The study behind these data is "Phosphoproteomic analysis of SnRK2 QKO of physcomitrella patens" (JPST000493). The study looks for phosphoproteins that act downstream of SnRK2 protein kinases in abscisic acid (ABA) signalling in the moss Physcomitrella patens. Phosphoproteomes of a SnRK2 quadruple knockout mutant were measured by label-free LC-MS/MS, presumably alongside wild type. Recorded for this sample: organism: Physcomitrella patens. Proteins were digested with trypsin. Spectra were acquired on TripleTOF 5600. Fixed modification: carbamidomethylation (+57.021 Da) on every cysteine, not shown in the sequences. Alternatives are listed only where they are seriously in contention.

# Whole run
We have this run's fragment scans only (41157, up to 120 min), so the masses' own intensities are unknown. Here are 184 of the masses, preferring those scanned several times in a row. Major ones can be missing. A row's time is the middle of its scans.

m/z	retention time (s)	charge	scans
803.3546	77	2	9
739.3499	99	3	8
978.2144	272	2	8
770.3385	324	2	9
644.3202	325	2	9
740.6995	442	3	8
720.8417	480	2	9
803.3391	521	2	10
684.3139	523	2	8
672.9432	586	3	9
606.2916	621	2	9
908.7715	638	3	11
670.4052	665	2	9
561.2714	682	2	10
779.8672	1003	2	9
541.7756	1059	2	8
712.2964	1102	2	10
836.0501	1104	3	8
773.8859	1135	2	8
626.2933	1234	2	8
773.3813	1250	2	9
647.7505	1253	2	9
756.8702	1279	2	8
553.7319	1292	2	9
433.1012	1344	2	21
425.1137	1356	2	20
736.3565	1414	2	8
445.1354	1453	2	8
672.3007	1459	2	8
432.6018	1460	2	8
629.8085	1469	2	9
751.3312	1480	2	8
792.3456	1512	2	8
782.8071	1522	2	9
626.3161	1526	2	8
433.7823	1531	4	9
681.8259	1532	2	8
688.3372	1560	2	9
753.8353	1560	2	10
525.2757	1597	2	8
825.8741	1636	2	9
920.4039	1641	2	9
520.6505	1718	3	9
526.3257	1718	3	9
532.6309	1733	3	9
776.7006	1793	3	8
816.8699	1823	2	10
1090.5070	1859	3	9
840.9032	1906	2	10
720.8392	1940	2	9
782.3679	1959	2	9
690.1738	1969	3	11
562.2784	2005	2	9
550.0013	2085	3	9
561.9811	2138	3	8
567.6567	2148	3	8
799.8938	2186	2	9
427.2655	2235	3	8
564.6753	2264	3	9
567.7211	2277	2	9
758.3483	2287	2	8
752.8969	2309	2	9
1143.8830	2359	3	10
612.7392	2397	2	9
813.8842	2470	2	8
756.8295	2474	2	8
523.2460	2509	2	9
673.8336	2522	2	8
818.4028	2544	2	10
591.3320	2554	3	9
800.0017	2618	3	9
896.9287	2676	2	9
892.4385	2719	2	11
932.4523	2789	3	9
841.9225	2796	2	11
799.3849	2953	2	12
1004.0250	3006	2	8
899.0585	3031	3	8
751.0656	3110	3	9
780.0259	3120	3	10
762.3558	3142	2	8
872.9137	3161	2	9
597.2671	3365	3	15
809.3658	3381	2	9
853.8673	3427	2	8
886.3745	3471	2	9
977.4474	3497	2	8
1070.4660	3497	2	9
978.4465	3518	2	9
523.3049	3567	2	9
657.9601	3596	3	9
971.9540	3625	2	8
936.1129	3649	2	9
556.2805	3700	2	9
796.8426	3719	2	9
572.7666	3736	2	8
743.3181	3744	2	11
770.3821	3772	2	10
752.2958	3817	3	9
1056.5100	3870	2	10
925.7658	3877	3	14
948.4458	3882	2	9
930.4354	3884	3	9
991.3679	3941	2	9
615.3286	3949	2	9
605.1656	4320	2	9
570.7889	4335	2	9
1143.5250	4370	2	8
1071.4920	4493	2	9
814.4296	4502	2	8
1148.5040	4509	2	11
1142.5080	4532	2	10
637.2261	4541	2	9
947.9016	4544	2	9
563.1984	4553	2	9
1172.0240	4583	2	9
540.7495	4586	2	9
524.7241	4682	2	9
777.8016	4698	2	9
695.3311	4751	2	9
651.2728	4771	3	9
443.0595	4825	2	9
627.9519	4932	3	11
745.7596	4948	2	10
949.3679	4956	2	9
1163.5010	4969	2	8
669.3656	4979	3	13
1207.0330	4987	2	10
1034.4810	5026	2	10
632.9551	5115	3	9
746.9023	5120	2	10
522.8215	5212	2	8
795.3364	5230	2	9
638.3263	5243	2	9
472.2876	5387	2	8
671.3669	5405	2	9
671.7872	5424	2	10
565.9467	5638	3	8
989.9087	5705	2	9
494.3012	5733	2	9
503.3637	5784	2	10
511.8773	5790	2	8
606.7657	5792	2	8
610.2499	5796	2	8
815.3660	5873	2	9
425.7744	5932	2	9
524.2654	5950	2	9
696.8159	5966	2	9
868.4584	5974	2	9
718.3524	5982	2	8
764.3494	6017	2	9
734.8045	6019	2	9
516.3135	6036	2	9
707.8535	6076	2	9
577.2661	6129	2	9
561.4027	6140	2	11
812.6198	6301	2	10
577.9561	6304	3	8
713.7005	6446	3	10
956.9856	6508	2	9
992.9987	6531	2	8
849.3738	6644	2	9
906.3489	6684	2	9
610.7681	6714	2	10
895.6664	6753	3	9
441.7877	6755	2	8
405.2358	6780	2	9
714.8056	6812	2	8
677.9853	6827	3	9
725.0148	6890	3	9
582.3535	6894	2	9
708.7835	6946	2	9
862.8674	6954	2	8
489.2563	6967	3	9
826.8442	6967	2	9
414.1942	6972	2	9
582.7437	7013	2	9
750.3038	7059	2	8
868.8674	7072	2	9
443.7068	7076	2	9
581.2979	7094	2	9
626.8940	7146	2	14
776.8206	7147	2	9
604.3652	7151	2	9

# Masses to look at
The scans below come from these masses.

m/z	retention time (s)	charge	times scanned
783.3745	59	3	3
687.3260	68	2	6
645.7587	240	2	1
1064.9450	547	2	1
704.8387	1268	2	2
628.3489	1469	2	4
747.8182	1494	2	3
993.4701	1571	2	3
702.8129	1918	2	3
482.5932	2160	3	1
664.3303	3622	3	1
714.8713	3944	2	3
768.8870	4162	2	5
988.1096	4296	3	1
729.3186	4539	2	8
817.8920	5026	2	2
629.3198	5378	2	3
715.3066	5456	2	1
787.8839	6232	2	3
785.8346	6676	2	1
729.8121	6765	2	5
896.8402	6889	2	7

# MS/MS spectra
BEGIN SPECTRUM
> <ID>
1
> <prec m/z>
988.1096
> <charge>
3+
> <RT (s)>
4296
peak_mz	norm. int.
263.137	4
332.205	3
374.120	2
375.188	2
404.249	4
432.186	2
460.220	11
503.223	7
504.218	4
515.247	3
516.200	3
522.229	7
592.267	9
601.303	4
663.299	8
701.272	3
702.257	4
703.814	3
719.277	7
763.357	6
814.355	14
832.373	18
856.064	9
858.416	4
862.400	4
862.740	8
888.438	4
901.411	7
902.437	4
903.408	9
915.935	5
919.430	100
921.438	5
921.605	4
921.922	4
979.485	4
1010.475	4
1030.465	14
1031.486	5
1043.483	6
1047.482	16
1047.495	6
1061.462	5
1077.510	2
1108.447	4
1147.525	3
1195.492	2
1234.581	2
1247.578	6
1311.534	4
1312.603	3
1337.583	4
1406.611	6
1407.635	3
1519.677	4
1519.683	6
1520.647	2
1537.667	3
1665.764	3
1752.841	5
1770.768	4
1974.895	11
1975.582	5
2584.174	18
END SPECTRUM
Candidate peptides:
1. SNTETGEIAGTFESIQPSDTDLGS[+79.9663]KAPK with an M+2 precursor - 0.25
2. SNTETGEIAGTFESIQPS[+79.9663]DTDLGSKAPK with an M+2 precursor - 0.10
3. SNTETGEIAGTFESIQPSDT[+79.9663]DLGSKAPK with an M+2 precursor - 0.05
Positional isomers that this scan does not fully resolve.
Assignments, assuming the first:
516.200,b5-NH3+
701.272,b7-H2O+
702.257,b7-NH3+
703.814,y13-NH3++
719.277,b7+
814.355,b8-H2O+
832.373,b8+
903.408,b9+
1043.483,b11-H2O+
1061.462,b11+
1337.583,b13+
1406.611,b14-H2O+
1407.635,b27++
1519.683,b15-H2O+
1520.647,b15-NH3+
1665.764,b16+

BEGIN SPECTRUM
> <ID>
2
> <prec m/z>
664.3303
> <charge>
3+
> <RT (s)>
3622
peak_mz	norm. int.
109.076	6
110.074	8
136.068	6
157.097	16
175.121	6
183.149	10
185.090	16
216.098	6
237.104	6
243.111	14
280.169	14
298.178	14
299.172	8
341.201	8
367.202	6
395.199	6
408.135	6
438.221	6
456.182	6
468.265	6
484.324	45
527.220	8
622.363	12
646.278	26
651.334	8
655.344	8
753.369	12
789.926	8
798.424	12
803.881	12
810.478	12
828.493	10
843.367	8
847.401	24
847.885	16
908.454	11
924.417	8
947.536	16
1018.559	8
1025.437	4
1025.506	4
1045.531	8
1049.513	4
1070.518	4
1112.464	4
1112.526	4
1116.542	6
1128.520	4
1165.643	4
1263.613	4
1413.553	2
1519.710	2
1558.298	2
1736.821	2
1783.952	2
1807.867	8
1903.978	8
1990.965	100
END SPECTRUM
Candidate peptides:
1. SPLSTGGQFAHGLSS[+79.9663]PVLR - 0.90
2. SPLSTGGQFAHGLS[+79.9663]SPVLR - 0.10
Positional isomers that this scan does not fully resolve.
Assignments, assuming the first:
110.074,immonium H
157.097,a2+
175.121,y1+
185.090,b2+
216.098,int. TGG
243.111,int. GGQ
280.169,b3-H2O+
298.178,b3+
367.202,b4-H2O+
484.324,y4+
651.334,y5+
753.369,y14++
798.424,y16-H3PO4++
803.881,y15++
810.478,y8-H3PO4+
847.401,y16++
908.454,y8+
947.536,y9-H3PO4+
1018.559,y10-H3PO4+
1045.531,y9+
1116.542,y10+
1165.643,y11-H3PO4+
1263.613,y11+
1903.978,y18+
1990.965,p+

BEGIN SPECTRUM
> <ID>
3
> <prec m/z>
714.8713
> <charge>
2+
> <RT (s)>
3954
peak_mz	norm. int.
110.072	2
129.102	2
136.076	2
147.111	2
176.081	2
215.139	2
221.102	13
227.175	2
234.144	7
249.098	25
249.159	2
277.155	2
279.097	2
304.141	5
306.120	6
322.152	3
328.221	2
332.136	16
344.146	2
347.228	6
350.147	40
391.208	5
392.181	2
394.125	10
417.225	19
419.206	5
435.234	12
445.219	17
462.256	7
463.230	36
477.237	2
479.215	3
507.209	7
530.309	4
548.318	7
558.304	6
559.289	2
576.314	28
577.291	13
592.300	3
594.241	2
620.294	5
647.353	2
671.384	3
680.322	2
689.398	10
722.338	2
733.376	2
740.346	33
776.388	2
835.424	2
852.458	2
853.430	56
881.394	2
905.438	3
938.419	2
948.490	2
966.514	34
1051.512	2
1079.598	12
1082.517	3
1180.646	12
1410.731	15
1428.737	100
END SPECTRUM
Candidate peptides:
1. [-17.0265]-QHTLIIYDDLSK - 0.99
Assignments:
110.072,immonium H
129.102,y1-H2O+
136.076,immonium Y
147.111,y1+
215.139,int. TL
221.102,a2+
227.175,int. LI
234.144,y2+
249.098,b2+
249.159,int. IY-CO
277.155,int. IY
279.097,int. YD
322.152,a3+
328.221,int. TLI
332.136,b3-H2O+
344.146,int. DDL
347.228,y3+
350.147,b3+
392.181,int. IYD
394.125,int. YDD
435.234,a4+
445.219,b4-H2O+
462.256,y4+
463.230,b4+
507.209,int. IYDD
548.318,a5+
558.304,b5-H2O+
559.289,b5-NH3+
576.314,b5+
671.384,b6-H2O+
689.398,b6+
722.338,y6-H2O+
740.346,y6+
852.458,b7+
853.430,y7+
966.514,y8+
1079.598,y9+
1082.517,b9+
1180.646,y10+
1428.737,p+

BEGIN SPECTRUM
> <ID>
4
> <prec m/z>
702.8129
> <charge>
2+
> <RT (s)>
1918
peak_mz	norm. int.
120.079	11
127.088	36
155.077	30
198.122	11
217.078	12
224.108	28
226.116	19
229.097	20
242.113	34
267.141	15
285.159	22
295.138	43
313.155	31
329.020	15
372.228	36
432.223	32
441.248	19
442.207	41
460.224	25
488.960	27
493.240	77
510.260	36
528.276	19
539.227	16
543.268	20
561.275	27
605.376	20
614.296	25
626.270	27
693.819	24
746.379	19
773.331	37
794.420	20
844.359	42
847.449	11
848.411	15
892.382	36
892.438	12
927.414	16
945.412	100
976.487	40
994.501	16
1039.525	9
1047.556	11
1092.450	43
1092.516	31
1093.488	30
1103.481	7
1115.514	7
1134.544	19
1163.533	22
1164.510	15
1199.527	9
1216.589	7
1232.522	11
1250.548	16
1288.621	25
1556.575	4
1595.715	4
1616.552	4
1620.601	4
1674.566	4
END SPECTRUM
Candidate peptides:
1. GPSAFTAFSS[+79.9663]PQK - 0.99
Assignments:
120.079,immonium F
127.088,a2+
224.108,b3-H2O+
242.113,b3+
285.159,a4+
295.138,b4-H2O+
313.155,b4+
372.228,y3+
441.248,y4-H3PO4+
442.207,b5-H2O+
460.224,b5+
528.276,y5-H3PO4+
539.227,y4+
543.268,b6-H2O+
561.275,b6+
614.296,b7-H2O+
626.270,y5+
693.819,p-H2O++
746.379,y7-H3PO4+
773.331,y6+
844.359,y7+
847.449,y8-H3PO4+
848.411,b9-H2O+
927.414,y8-H2O+
945.412,y8+
994.501,y9-H3PO4+
1163.533,y10+
1232.522,y11-H2O+
1250.548,y11+

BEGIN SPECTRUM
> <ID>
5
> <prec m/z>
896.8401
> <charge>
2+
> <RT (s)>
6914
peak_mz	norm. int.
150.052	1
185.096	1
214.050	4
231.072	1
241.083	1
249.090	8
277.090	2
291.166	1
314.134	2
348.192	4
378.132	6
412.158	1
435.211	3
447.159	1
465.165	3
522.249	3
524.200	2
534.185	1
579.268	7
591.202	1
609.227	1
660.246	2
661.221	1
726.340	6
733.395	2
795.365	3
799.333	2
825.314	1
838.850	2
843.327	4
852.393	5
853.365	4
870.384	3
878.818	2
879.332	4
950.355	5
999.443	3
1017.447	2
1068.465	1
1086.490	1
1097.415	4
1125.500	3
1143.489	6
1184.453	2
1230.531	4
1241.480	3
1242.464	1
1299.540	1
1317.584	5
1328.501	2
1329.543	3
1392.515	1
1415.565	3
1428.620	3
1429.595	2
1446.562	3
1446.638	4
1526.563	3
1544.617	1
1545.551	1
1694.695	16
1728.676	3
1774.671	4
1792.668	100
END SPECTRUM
Candidate peptides:
1. TM[+15.9949]ESSGSFGS[+79.9663]FGSSGGSK - 0.98
Assignments:
249.090,b2+
291.166,y3+
314.134,b3-CH4SO+
348.192,y4+
378.132,b3+
435.211,y5+
447.159,b4-H2O+
465.165,b4+
522.249,y6+
534.185,b5-H2O+
579.268,y7+
591.202,b6-H2O+
609.227,b6+
726.340,y8+
795.365,y9-H3PO4+
825.314,b8-H2O+
843.327,b8+
852.393,y10-H3PO4+
950.355,y10+
999.443,y11-H3PO4+
1086.490,y12-H3PO4+
1097.415,y11+
1143.489,y13-H3PO4+
1184.453,y12+
1230.531,y14-H3PO4+
1241.480,y13+
1317.584,y15-H3PO4+
1328.501,y14+
1415.565,y15+
1446.638,y16-H3PO4+
1526.563,y16-H2O+
1544.617,y16+
1792.668,p+

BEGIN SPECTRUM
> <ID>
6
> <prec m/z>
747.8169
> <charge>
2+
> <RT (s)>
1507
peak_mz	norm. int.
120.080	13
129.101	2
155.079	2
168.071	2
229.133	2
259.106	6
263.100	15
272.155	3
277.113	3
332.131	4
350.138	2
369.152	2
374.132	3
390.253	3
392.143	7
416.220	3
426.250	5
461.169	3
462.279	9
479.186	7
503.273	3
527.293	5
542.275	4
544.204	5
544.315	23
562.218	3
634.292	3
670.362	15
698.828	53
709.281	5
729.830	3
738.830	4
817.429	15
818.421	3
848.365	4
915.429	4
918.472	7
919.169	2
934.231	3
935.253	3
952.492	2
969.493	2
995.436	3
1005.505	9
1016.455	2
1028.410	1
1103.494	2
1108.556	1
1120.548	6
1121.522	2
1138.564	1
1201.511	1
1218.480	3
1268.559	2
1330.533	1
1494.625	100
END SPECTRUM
Candidate peptides:
1. [+42.0106]-SFDSTFGS[+79.9663]PGSRK - 0.99
Assignments:
120.080,immonium F
259.106,b2-H2O+
350.138,int. FDS
374.132,b3-H2O+
390.253,y3+
392.143,b3+
461.169,b4-H2O+
479.186,b4+
527.293,y5-NH3+
544.315,y5+
562.218,b5-H2O+
670.362,y7-H3PO4+
698.828,p-H3PO4++
709.281,b6-H2O+
817.429,y8-H3PO4+
918.472,y9-H3PO4+
1005.505,y10-H3PO4+
1016.455,y9+
1103.494,y10+
1120.548,y11-H3PO4+
1201.511,y11-NH3+
1330.533,b12-H2O+
1494.625,p+

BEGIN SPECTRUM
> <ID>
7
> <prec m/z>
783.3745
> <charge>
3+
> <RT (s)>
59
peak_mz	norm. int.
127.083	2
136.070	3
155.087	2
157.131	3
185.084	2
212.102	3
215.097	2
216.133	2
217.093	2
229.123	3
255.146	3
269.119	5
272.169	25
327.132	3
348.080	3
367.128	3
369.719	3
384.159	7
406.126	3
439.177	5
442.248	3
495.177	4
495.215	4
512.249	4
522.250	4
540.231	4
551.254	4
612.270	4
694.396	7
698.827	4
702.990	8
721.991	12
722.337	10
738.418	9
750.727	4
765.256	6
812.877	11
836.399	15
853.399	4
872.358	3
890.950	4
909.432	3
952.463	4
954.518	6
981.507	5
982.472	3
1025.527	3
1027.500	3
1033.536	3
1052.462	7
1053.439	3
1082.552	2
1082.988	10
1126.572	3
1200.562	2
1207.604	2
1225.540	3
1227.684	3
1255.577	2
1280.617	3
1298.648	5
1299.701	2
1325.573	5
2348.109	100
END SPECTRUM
Candidate peptides:
1. LAGPNDGVEVATTASEPAKTS[+79.9663]PR - 0.85
2. LAGPNDGVEVATTASEPAKT[+79.9663]SPR - 0.05
Positional isomers that this scan does not fully resolve.
Assignments, assuming the first:
157.131,a2+
255.146,y2-NH3+
272.169,y2+
369.719,y7-H3PO4++
439.177,y3+
442.248,y4-H3PO4+
551.254,b6-NH3+
698.827,y13++
702.990,y20+++
738.418,y7-H3PO4+
750.727,p-H3PO4+++
812.877,y15++
836.399,y7+
853.399,b9+
952.463,b10+
1025.527,y10-H3PO4+
1052.462,y9+
1126.572,y11-H3PO4+
1207.604,b13-H2O+
1298.648,y13-H3PO4+
2348.109,p+

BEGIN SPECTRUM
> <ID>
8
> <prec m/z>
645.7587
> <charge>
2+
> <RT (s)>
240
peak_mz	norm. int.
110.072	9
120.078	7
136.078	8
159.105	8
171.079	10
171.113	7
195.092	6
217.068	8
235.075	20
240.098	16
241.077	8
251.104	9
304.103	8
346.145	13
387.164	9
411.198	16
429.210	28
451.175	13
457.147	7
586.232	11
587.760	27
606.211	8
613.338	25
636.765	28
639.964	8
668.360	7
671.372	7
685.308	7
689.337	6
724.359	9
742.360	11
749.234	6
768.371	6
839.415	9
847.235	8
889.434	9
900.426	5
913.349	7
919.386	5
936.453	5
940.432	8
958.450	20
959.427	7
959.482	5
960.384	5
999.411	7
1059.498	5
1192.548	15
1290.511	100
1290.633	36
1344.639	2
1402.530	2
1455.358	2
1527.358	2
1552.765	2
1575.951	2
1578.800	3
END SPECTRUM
Candidate peptides:
1. M[+15.9949]SS[+79.9663]FEALHTAT - 0.98
Assignments:
110.072,immonium H
120.078,immonium F
171.079,b2-CH4SO+
217.068,b2-H2O+
235.075,b2+
411.198,y4-H2O+
429.210,y4+
586.232,b10++
613.338,y6+
724.359,y7-H2O+
742.360,y7+
749.234,b6+
889.434,y8+
958.450,y9-H3PO4+
1290.511,p+

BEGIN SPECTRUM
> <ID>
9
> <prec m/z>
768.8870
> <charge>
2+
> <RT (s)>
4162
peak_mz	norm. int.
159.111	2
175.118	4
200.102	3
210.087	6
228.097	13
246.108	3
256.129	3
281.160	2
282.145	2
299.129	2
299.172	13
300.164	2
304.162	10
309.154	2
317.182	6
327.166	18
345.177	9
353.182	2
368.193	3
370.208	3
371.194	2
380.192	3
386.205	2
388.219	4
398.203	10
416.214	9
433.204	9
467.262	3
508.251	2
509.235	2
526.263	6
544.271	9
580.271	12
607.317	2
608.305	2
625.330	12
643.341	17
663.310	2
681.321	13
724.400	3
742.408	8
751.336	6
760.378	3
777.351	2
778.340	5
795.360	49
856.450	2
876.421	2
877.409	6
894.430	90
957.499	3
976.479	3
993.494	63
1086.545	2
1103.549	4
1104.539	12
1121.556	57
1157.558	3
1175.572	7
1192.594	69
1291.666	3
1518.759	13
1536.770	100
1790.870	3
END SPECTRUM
Candidate peptides:
1. ASSVAQVVNTFEER - 0.99
Assignments:
175.118,y1+
200.102,int. AQ
228.097,b3-H2O+
246.108,b3+
299.172,int. VAQ
304.162,y2+
317.182,a4+
327.166,b4-H2O+
345.177,b4+
386.205,int. SVAQ
388.219,a5+
398.203,b5-H2O+
416.214,b5+
433.204,y3+
526.263,b6-H2O+
544.271,b6+
580.271,y4+
625.330,b7-H2O+
643.341,b7+
663.310,y5-H2O+
681.321,y5+
724.400,b8-H2O+
742.408,b8+
760.378,p-NH3++
777.351,y6-H2O+
778.340,y6-NH3+
795.360,y6+
856.450,b9+
876.421,y7-H2O+
877.409,y7-NH3+
894.430,y7+
957.499,b10+
976.479,y8-NH3+
993.494,y8+
1103.549,y9-H2O+
1104.539,y9-NH3+
1121.556,y9+
1175.572,y10-NH3+
1192.594,y10+
1291.666,y11+
1536.770,p+

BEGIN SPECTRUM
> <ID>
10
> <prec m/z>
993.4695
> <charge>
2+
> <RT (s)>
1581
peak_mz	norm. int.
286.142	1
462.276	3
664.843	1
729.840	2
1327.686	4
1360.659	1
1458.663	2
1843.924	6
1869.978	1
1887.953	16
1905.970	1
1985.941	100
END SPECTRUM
Candidate peptides:
1. GVEIEPYSSLNTS[+79.9663]PTRR - 0.35
2. GVEIEPYSS[+79.9663]LNTSPTRR - 0.05
3. GVEIEPYS[+79.9663]SLNTSPTRR - 0.05
Positional isomers that this scan does not fully resolve.
Assignments, assuming the first:
286.142,b3+
729.840,y12++
1458.663,y12+
1985.941,p+

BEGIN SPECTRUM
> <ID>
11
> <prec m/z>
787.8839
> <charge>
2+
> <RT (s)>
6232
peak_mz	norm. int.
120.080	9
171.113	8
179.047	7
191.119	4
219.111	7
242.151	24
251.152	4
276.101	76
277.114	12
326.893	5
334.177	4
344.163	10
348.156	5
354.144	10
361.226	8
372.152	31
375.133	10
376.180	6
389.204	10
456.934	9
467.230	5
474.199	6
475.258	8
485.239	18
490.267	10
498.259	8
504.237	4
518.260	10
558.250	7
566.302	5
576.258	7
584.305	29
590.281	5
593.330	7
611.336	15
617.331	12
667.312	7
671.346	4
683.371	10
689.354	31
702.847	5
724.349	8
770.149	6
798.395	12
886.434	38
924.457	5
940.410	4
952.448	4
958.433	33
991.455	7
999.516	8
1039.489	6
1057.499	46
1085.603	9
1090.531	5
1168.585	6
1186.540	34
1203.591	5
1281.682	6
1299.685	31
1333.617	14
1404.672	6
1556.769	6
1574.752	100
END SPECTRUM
Candidate peptides: not identified

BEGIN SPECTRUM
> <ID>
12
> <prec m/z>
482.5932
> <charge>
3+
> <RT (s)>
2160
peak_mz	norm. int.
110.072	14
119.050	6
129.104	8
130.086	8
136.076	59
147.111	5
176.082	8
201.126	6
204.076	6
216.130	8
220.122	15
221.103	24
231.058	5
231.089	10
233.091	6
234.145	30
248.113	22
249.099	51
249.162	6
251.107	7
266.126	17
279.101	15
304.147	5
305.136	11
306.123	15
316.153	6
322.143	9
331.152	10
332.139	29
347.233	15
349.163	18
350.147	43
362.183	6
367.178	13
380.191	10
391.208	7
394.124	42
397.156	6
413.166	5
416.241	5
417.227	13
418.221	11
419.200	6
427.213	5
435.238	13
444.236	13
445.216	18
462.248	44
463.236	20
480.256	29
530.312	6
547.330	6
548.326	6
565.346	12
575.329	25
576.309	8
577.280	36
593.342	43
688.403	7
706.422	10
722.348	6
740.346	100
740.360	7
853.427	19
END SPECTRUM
Compared with scan 3, the neutral mass is about 17.03 Da heavier. Recurring here: scan 3's y1+, y2+, y3+, y4+, y6+ and y7+. Moved by the same mass: that scan's b2+ to 266.126, b3+ to 367.178, b4+ to 480.256, b5+ to 593.342, b6+ to 706.422.
Candidate peptides:
1. QHTLIIYDDLSK - 0.99
Assignments:
110.072,immonium H
129.104,y1-H2O+
130.086,y1-NH3+
136.076,immonium Y
147.111,y1+
216.130,y2-H2O+
234.145,y2+
248.113,b2-H2O+
249.099,b2-NH3+
266.126,b2+
347.233,y3+
349.163,b3-H2O+
350.147,b3-NH3+
367.178,b3+
394.124,int. YDD
418.221,y7-H2O++
427.213,y7++
462.248,y4+
463.236,b4-NH3+
480.256,b4+
565.346,a5+
575.329,b5-H2O+
576.309,b5-NH3+
577.280,y5+
593.342,b5+
688.403,b6-H2O+
706.422,b6+
722.348,y6-H2O+
740.346,y6+
853.427,y7+

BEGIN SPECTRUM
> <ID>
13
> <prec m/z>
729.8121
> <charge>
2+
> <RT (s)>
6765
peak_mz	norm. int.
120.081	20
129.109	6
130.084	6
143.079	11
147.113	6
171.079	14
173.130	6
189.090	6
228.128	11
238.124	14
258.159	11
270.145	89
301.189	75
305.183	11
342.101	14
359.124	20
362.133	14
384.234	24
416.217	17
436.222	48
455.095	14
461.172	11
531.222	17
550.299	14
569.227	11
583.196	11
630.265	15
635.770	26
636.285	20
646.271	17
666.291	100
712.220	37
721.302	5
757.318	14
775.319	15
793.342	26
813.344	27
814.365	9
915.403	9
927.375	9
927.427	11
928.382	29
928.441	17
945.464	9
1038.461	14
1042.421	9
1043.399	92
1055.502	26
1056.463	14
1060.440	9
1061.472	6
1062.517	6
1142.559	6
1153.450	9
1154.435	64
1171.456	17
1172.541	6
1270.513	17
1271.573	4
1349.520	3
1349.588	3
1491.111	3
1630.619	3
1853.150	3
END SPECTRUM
Candidate peptides:
1. STVQDDFPST[+79.9663]PGK - 0.65
2. STVQDDFPS[+79.9663]TPGK - 0.35
Positional isomers that this scan does not fully resolve.
Assignments, assuming the first:
120.081,immonium F
130.084,y1-NH3+
147.113,y1+
171.079,b2-H2O+
189.090,b2+
270.145,b3-H2O+
301.189,y3+
416.217,b4+
569.227,y5+
635.770,y11++
646.271,b6+
666.291,y6+
721.302,p-NH3++
775.319,b7-H2O+
793.342,b7+
813.344,y7+
928.382,y8+
1043.399,y9+
1060.440,b10-H3PO4+
1153.450,y10-H2O+
1154.435,y10-NH3+
1171.456,y10+
1172.541,y11-H3PO4+
1270.513,y11+

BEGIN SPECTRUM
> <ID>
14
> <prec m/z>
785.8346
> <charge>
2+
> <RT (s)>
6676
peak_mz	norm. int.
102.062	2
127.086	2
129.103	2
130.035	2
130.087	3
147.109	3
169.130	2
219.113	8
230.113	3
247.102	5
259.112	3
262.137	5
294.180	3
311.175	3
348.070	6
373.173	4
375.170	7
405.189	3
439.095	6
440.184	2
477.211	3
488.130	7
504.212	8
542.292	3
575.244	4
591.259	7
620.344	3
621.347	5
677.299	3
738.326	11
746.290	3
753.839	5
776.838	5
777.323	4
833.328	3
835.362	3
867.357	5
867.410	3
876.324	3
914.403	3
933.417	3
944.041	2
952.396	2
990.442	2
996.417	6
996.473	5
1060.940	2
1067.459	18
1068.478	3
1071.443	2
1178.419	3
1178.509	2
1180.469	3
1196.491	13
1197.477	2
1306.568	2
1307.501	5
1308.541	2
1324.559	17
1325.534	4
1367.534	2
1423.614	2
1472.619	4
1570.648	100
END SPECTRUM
Candidate peptides:
1. M[+15.9949]VQEAEEFAEEDK - 0.99
Assignments:
129.103,y1-H2O+
130.087,y1-NH3+
219.113,a2+
262.137,y2+
373.173,y3-H2O+
375.170,b3+
504.212,b4+
575.244,b5+
591.259,y5+
738.326,y6+
776.838,p-H2O++
777.323,p-NH3++
833.328,b7+
867.357,y7+
996.417,y8+
1067.459,y9+
1180.469,b10+
1196.491,y10+
1306.568,y11-H2O+
1307.501,y11-NH3+
1324.559,y11+
1423.614,y12+
1570.648,p+

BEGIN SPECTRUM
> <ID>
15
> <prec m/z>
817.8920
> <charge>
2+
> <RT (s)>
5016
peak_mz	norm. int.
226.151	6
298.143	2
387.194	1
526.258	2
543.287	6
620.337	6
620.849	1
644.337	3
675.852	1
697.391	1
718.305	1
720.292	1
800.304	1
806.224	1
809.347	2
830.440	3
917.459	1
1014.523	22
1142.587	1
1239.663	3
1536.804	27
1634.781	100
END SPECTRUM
Candidate peptides:
1. S[+79.9663]VEPKPSSVTPPSSR - 0.90
Assignments:
298.143,b3-H3PO4+
526.258,y5-NH3+
543.287,y5+
620.337,y12++
644.337,y6+
675.852,y13-H2O++
718.305,b6+
830.440,y8+
917.459,y9+
1014.523,y10+
1239.663,y12+
1634.781,p+

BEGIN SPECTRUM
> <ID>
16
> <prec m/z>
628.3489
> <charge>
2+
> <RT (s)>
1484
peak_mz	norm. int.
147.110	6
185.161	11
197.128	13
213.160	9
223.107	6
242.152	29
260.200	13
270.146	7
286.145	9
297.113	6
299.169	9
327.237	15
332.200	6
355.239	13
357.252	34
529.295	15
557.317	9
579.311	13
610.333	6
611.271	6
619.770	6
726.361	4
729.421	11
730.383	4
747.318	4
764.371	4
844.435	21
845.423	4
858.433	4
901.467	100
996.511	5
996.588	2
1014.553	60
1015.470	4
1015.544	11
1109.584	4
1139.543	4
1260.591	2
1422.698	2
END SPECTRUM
Candidate peptides:
1. AAVIGDTVGDPLK - 0.99
Assignments:
147.110,y1+
213.160,int. VI
242.152,b3+
260.200,y2+
355.239,b4+
357.252,y3+
529.295,y5+
557.317,y11++
610.333,b7-H2O+
729.421,y7+
844.435,y8+
901.467,y9+
996.511,b11+
1014.553,y10+
1109.584,b12+

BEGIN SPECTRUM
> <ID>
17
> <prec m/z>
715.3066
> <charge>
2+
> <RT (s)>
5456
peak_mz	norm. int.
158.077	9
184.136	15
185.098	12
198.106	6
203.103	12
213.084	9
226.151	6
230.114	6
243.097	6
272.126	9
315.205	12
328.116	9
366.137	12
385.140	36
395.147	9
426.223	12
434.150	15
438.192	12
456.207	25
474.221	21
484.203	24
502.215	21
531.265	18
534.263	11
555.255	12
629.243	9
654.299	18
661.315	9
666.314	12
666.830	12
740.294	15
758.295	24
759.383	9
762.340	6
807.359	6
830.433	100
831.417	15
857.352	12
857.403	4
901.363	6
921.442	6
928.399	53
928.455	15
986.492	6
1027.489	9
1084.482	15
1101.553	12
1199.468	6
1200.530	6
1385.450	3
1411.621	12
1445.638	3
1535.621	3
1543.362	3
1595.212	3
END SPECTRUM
Candidate peptides:
1. ETDGVAVESEVS[+79.9663]K - 0.98
Assignments:
203.103,a2+
213.084,b2-H2O+
315.205,y3-H3PO4+
328.116,b3-H2O+
385.140,b4-H2O+
474.221,a5+
484.203,b5-H2O+
502.215,b5+
629.243,y5+
654.299,b7-H2O+
666.314,p-H3PO4++
740.294,y6-H2O+
758.295,y6+
759.383,y7-H3PO4+
830.433,y8-H3PO4+
857.352,y7+
928.399,y8+
1027.489,y9+
1084.482,y10+
1101.553,y11-H3PO4+

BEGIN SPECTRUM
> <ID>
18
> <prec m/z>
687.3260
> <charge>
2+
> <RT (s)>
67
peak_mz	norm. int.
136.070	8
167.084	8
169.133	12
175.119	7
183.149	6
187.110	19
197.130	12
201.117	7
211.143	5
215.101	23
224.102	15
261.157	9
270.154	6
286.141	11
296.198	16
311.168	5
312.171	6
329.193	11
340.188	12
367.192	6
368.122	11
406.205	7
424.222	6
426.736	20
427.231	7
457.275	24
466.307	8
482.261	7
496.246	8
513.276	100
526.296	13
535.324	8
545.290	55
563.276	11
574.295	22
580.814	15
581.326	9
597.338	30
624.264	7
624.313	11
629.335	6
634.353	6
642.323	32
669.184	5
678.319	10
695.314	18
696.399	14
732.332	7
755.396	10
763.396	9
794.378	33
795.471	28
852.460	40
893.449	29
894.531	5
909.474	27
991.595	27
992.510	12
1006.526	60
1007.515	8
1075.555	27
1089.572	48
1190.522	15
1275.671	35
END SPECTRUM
Candidate peptides:
1. SLS[+79.9663]PGPIEPSPGR - 0.85
2. S[+79.9663]LSPGPIEPSPGR - 0.15
Positional isomers that this scan does not fully resolve.
Assignments, assuming the first:
175.119,y1+
312.171,y3-NH3+
329.193,y3+
340.188,int. PIE
367.192,b4-H3PO4+
368.122,b3+
424.222,b5-H3PO4+
426.736,y8++
496.246,y5-NH3+
513.276,y5+
624.313,y6-H2O+
634.353,b7-H3PO4+
642.323,y6+
678.319,p-H2O++
732.332,b7+
755.396,y7+
763.396,b8-H3PO4+
852.460,y8+
909.474,y9+
1006.526,y10+
1075.555,y11-H3PO4+

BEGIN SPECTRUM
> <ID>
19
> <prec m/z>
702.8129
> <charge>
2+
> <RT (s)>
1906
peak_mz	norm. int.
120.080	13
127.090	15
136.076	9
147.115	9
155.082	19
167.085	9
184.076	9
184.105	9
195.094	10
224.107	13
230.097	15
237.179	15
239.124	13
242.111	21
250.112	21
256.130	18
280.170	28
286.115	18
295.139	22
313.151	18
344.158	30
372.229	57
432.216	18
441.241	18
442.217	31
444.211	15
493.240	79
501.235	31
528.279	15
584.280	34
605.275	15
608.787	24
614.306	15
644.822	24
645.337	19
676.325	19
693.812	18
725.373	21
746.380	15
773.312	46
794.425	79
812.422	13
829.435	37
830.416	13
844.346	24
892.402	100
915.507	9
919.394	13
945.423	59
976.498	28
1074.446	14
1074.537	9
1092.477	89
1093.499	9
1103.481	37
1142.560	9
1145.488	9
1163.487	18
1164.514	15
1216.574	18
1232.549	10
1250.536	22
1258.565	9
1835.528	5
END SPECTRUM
The same precursor as scan 4 and at about the same time. Recurring here: scan 4's b3+, b4+, y3+, y7+, y8+ and y11+.
Candidate peptides:
1. GPSAFTAFSS[+79.9663]PQK - 0.95
Assignments:
120.080,immonium F
147.115,y1+
155.082,b2+
242.111,b3+
256.130,int. PSA
295.139,b4-H2O+
313.151,b4+
372.229,y3+
441.241,y4-H3PO4+
528.279,y5-H3PO4+
693.812,p-H2O++
746.380,y7-H3PO4+
773.312,y6+
844.346,y7+
945.423,y8+
1074.446,y9-H2O+
1092.477,y9+
1145.488,y10-H2O+
1232.549,y11-H2O+
1250.536,y11+

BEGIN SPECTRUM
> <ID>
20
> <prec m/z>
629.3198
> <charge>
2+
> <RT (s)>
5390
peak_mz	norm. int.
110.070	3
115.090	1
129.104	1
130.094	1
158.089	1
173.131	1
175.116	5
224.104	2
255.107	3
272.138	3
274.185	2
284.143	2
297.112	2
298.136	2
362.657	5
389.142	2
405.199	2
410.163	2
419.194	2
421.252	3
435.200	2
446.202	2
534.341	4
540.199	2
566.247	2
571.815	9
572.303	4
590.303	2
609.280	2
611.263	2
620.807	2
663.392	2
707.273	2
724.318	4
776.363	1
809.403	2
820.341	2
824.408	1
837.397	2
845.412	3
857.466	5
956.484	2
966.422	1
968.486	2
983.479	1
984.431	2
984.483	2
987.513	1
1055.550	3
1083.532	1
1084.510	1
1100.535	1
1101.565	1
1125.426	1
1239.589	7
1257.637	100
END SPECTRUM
Candidate peptides:
1. DREGHELFVR - 0.99
Assignments:
110.070,immonium H
158.089,y1-NH3+
175.116,y1+
255.107,b2-NH3+
272.138,b2+
274.185,y2+
298.136,b5++
362.657,b6++
419.194,b7++
421.252,y3+
534.341,y4+
571.815,y9++
620.807,p-NH3++
663.392,y5+
707.273,b6-NH3+
724.318,b6+
837.397,b7+
857.466,y7+
968.486,y8-H2O+
1083.532,b9+
1257.637,p+

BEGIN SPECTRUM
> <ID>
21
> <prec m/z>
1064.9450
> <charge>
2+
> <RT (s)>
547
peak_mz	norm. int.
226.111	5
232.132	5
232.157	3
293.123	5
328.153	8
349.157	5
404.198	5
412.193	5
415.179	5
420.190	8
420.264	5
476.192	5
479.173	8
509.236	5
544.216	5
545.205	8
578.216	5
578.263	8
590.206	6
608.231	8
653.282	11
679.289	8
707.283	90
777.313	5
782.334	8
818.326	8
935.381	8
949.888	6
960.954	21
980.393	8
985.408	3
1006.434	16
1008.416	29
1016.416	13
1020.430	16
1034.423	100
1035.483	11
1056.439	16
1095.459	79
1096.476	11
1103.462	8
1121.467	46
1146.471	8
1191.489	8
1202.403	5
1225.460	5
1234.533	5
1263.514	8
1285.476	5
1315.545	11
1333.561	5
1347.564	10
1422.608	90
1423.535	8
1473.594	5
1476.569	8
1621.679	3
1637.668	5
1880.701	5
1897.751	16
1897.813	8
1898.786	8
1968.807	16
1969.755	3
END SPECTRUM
Candidate peptides:
1. VEGEYEPTESPEEGSNYAAA - 0.90
Assignments:
232.132,y3+
328.153,int. EPT
415.179,b4+
420.190,int. NYAA
509.236,y5+
578.263,y6-H2O+
653.282,y7+
679.289,a6+
707.283,b6+
782.334,y8+
1006.434,a9+
1008.416,y10+
1016.416,b9-H2O+
1034.423,b9+
1056.439,p-NH3++
1095.459,y11+
1103.462,b10-H2O+
1121.467,b10+
1347.564,b12+
1422.608,y14+
1880.701,b17-NH3+
1897.751,b17+
1968.807,b18+

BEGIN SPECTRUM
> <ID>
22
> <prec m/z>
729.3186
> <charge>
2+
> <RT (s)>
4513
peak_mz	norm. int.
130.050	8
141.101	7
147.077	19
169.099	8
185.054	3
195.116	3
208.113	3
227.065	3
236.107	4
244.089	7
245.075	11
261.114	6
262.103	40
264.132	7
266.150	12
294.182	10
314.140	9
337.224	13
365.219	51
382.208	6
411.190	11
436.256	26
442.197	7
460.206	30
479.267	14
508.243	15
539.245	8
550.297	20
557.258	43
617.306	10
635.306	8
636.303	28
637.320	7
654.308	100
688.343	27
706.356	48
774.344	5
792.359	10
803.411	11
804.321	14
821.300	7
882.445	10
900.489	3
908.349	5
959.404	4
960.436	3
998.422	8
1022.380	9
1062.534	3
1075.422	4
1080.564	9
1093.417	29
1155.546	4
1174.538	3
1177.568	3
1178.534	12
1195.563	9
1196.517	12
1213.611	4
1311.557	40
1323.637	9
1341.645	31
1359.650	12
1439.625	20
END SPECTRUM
Candidate peptides:
1. APPVANSS[+79.9663]PPPTDQ - 0.95
Assignments:
130.050,y1-NH3+
141.101,a2+
147.077,y1+
169.099,b2+
244.089,y2-H2O+
245.075,y2-NH3+
262.103,y2+
266.150,b3+
294.182,int. PPV
337.224,a4+
365.219,b4+
382.208,int. PVAN
436.256,b5+
442.197,y4-H2O+
460.206,y4+
508.243,int. PPPTD
539.245,y5-H2O+
550.297,b6+
557.258,y5+
636.303,y6-H2O+
637.320,b7+
654.308,y6+
706.356,b8-H3PO4+
803.411,b9-H3PO4+
804.321,b8+
821.300,y7+
908.349,y8+
998.422,b10+
1022.380,y9+
1075.422,y10-H2O+
1093.417,y10+
1178.534,b12-H2O+
1196.517,b12+
1311.557,b13+

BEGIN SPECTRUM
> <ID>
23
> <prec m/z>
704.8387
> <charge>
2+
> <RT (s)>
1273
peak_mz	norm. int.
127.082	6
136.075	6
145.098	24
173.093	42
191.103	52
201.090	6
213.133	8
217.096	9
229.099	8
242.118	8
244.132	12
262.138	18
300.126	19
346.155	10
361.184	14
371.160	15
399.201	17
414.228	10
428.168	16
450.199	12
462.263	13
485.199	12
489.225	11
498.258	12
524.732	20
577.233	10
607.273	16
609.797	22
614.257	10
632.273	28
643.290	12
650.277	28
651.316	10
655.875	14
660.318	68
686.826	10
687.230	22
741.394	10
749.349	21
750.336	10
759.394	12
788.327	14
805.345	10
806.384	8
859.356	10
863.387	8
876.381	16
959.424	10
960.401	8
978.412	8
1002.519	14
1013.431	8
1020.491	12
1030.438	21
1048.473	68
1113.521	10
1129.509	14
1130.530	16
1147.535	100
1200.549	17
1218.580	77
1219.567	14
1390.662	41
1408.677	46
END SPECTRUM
Candidate peptides:
1. TASEGGFVNNAVATA - 0.99
Assignments:
145.098,a2+
173.093,b2+
191.103,y2+
242.118,b3-H2O+
244.132,y3-H2O+
262.138,y3+
361.184,int. FVN
371.160,b4-H2O+
399.201,int. VNNA
414.228,y5-H2O+
485.199,b6-H2O+
632.273,b7-H2O+
650.277,b7+
741.394,y8-H2O+
749.349,b8+
759.394,y8+
863.387,b9+
959.424,b10-H2O+
960.401,b10-NH3+
1002.519,y11-H2O+
1020.491,y11+
1048.473,b11+
1129.509,b12-H2O+
1130.530,b12-NH3+
1147.535,b12+
1200.549,b13-H2O+
1218.580,b13+
1219.567,y13-NH3+
1408.677,p+

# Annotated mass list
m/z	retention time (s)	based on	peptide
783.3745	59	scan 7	LAGPNDGVEVATTASEPAKTS[+79.9663]PR (site uncertain)
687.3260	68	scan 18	SLS[+79.9663]PGPIEPSPGR (site uncertain)
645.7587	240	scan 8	M[+15.9949]SS[+79.9663]FEALHTAT
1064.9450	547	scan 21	VEGEYEPTESPEEGSNYAAA
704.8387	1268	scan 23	TASEGGFVNNAVATA
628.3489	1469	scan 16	AAVIGDTVGDPLK
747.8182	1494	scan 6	[+42.0106]-SFDSTFGS[+79.9663]PGSRK
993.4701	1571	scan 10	GVEIEPYSSLNTS[+79.9663]PTRR (only a guess)
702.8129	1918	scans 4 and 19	GPSAFTAFSS[+79.9663]PQK
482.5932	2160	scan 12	QHTLIIYDDLSK
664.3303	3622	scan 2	SPLSTGGQFAHGLSS[+79.9663]PVLR (site uncertain)
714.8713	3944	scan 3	[-17.0265]-QHTLIIYDDLSK
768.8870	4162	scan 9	ASSVAQVVNTFEER
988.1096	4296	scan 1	SNTETGEIAGTFESIQPSDTDLGS[+79.9663]KAPK with an M+2 precursor (only a guess)
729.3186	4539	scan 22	APPVANSS[+79.9663]PPPTDQ
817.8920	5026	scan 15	S[+79.9663]VEPKPSSVTPPSSR
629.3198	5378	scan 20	DREGHELFVR
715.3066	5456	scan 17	ETDGVAVESEVS[+79.9663]K
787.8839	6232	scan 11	unknown
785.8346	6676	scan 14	M[+15.9949]VQEAEEFAEEDK
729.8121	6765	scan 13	STVQDDFPST[+79.9663]PGK (site uncertain)
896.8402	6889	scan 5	TM[+15.9949]ESSGSFGS[+79.9663]FGSSGGSK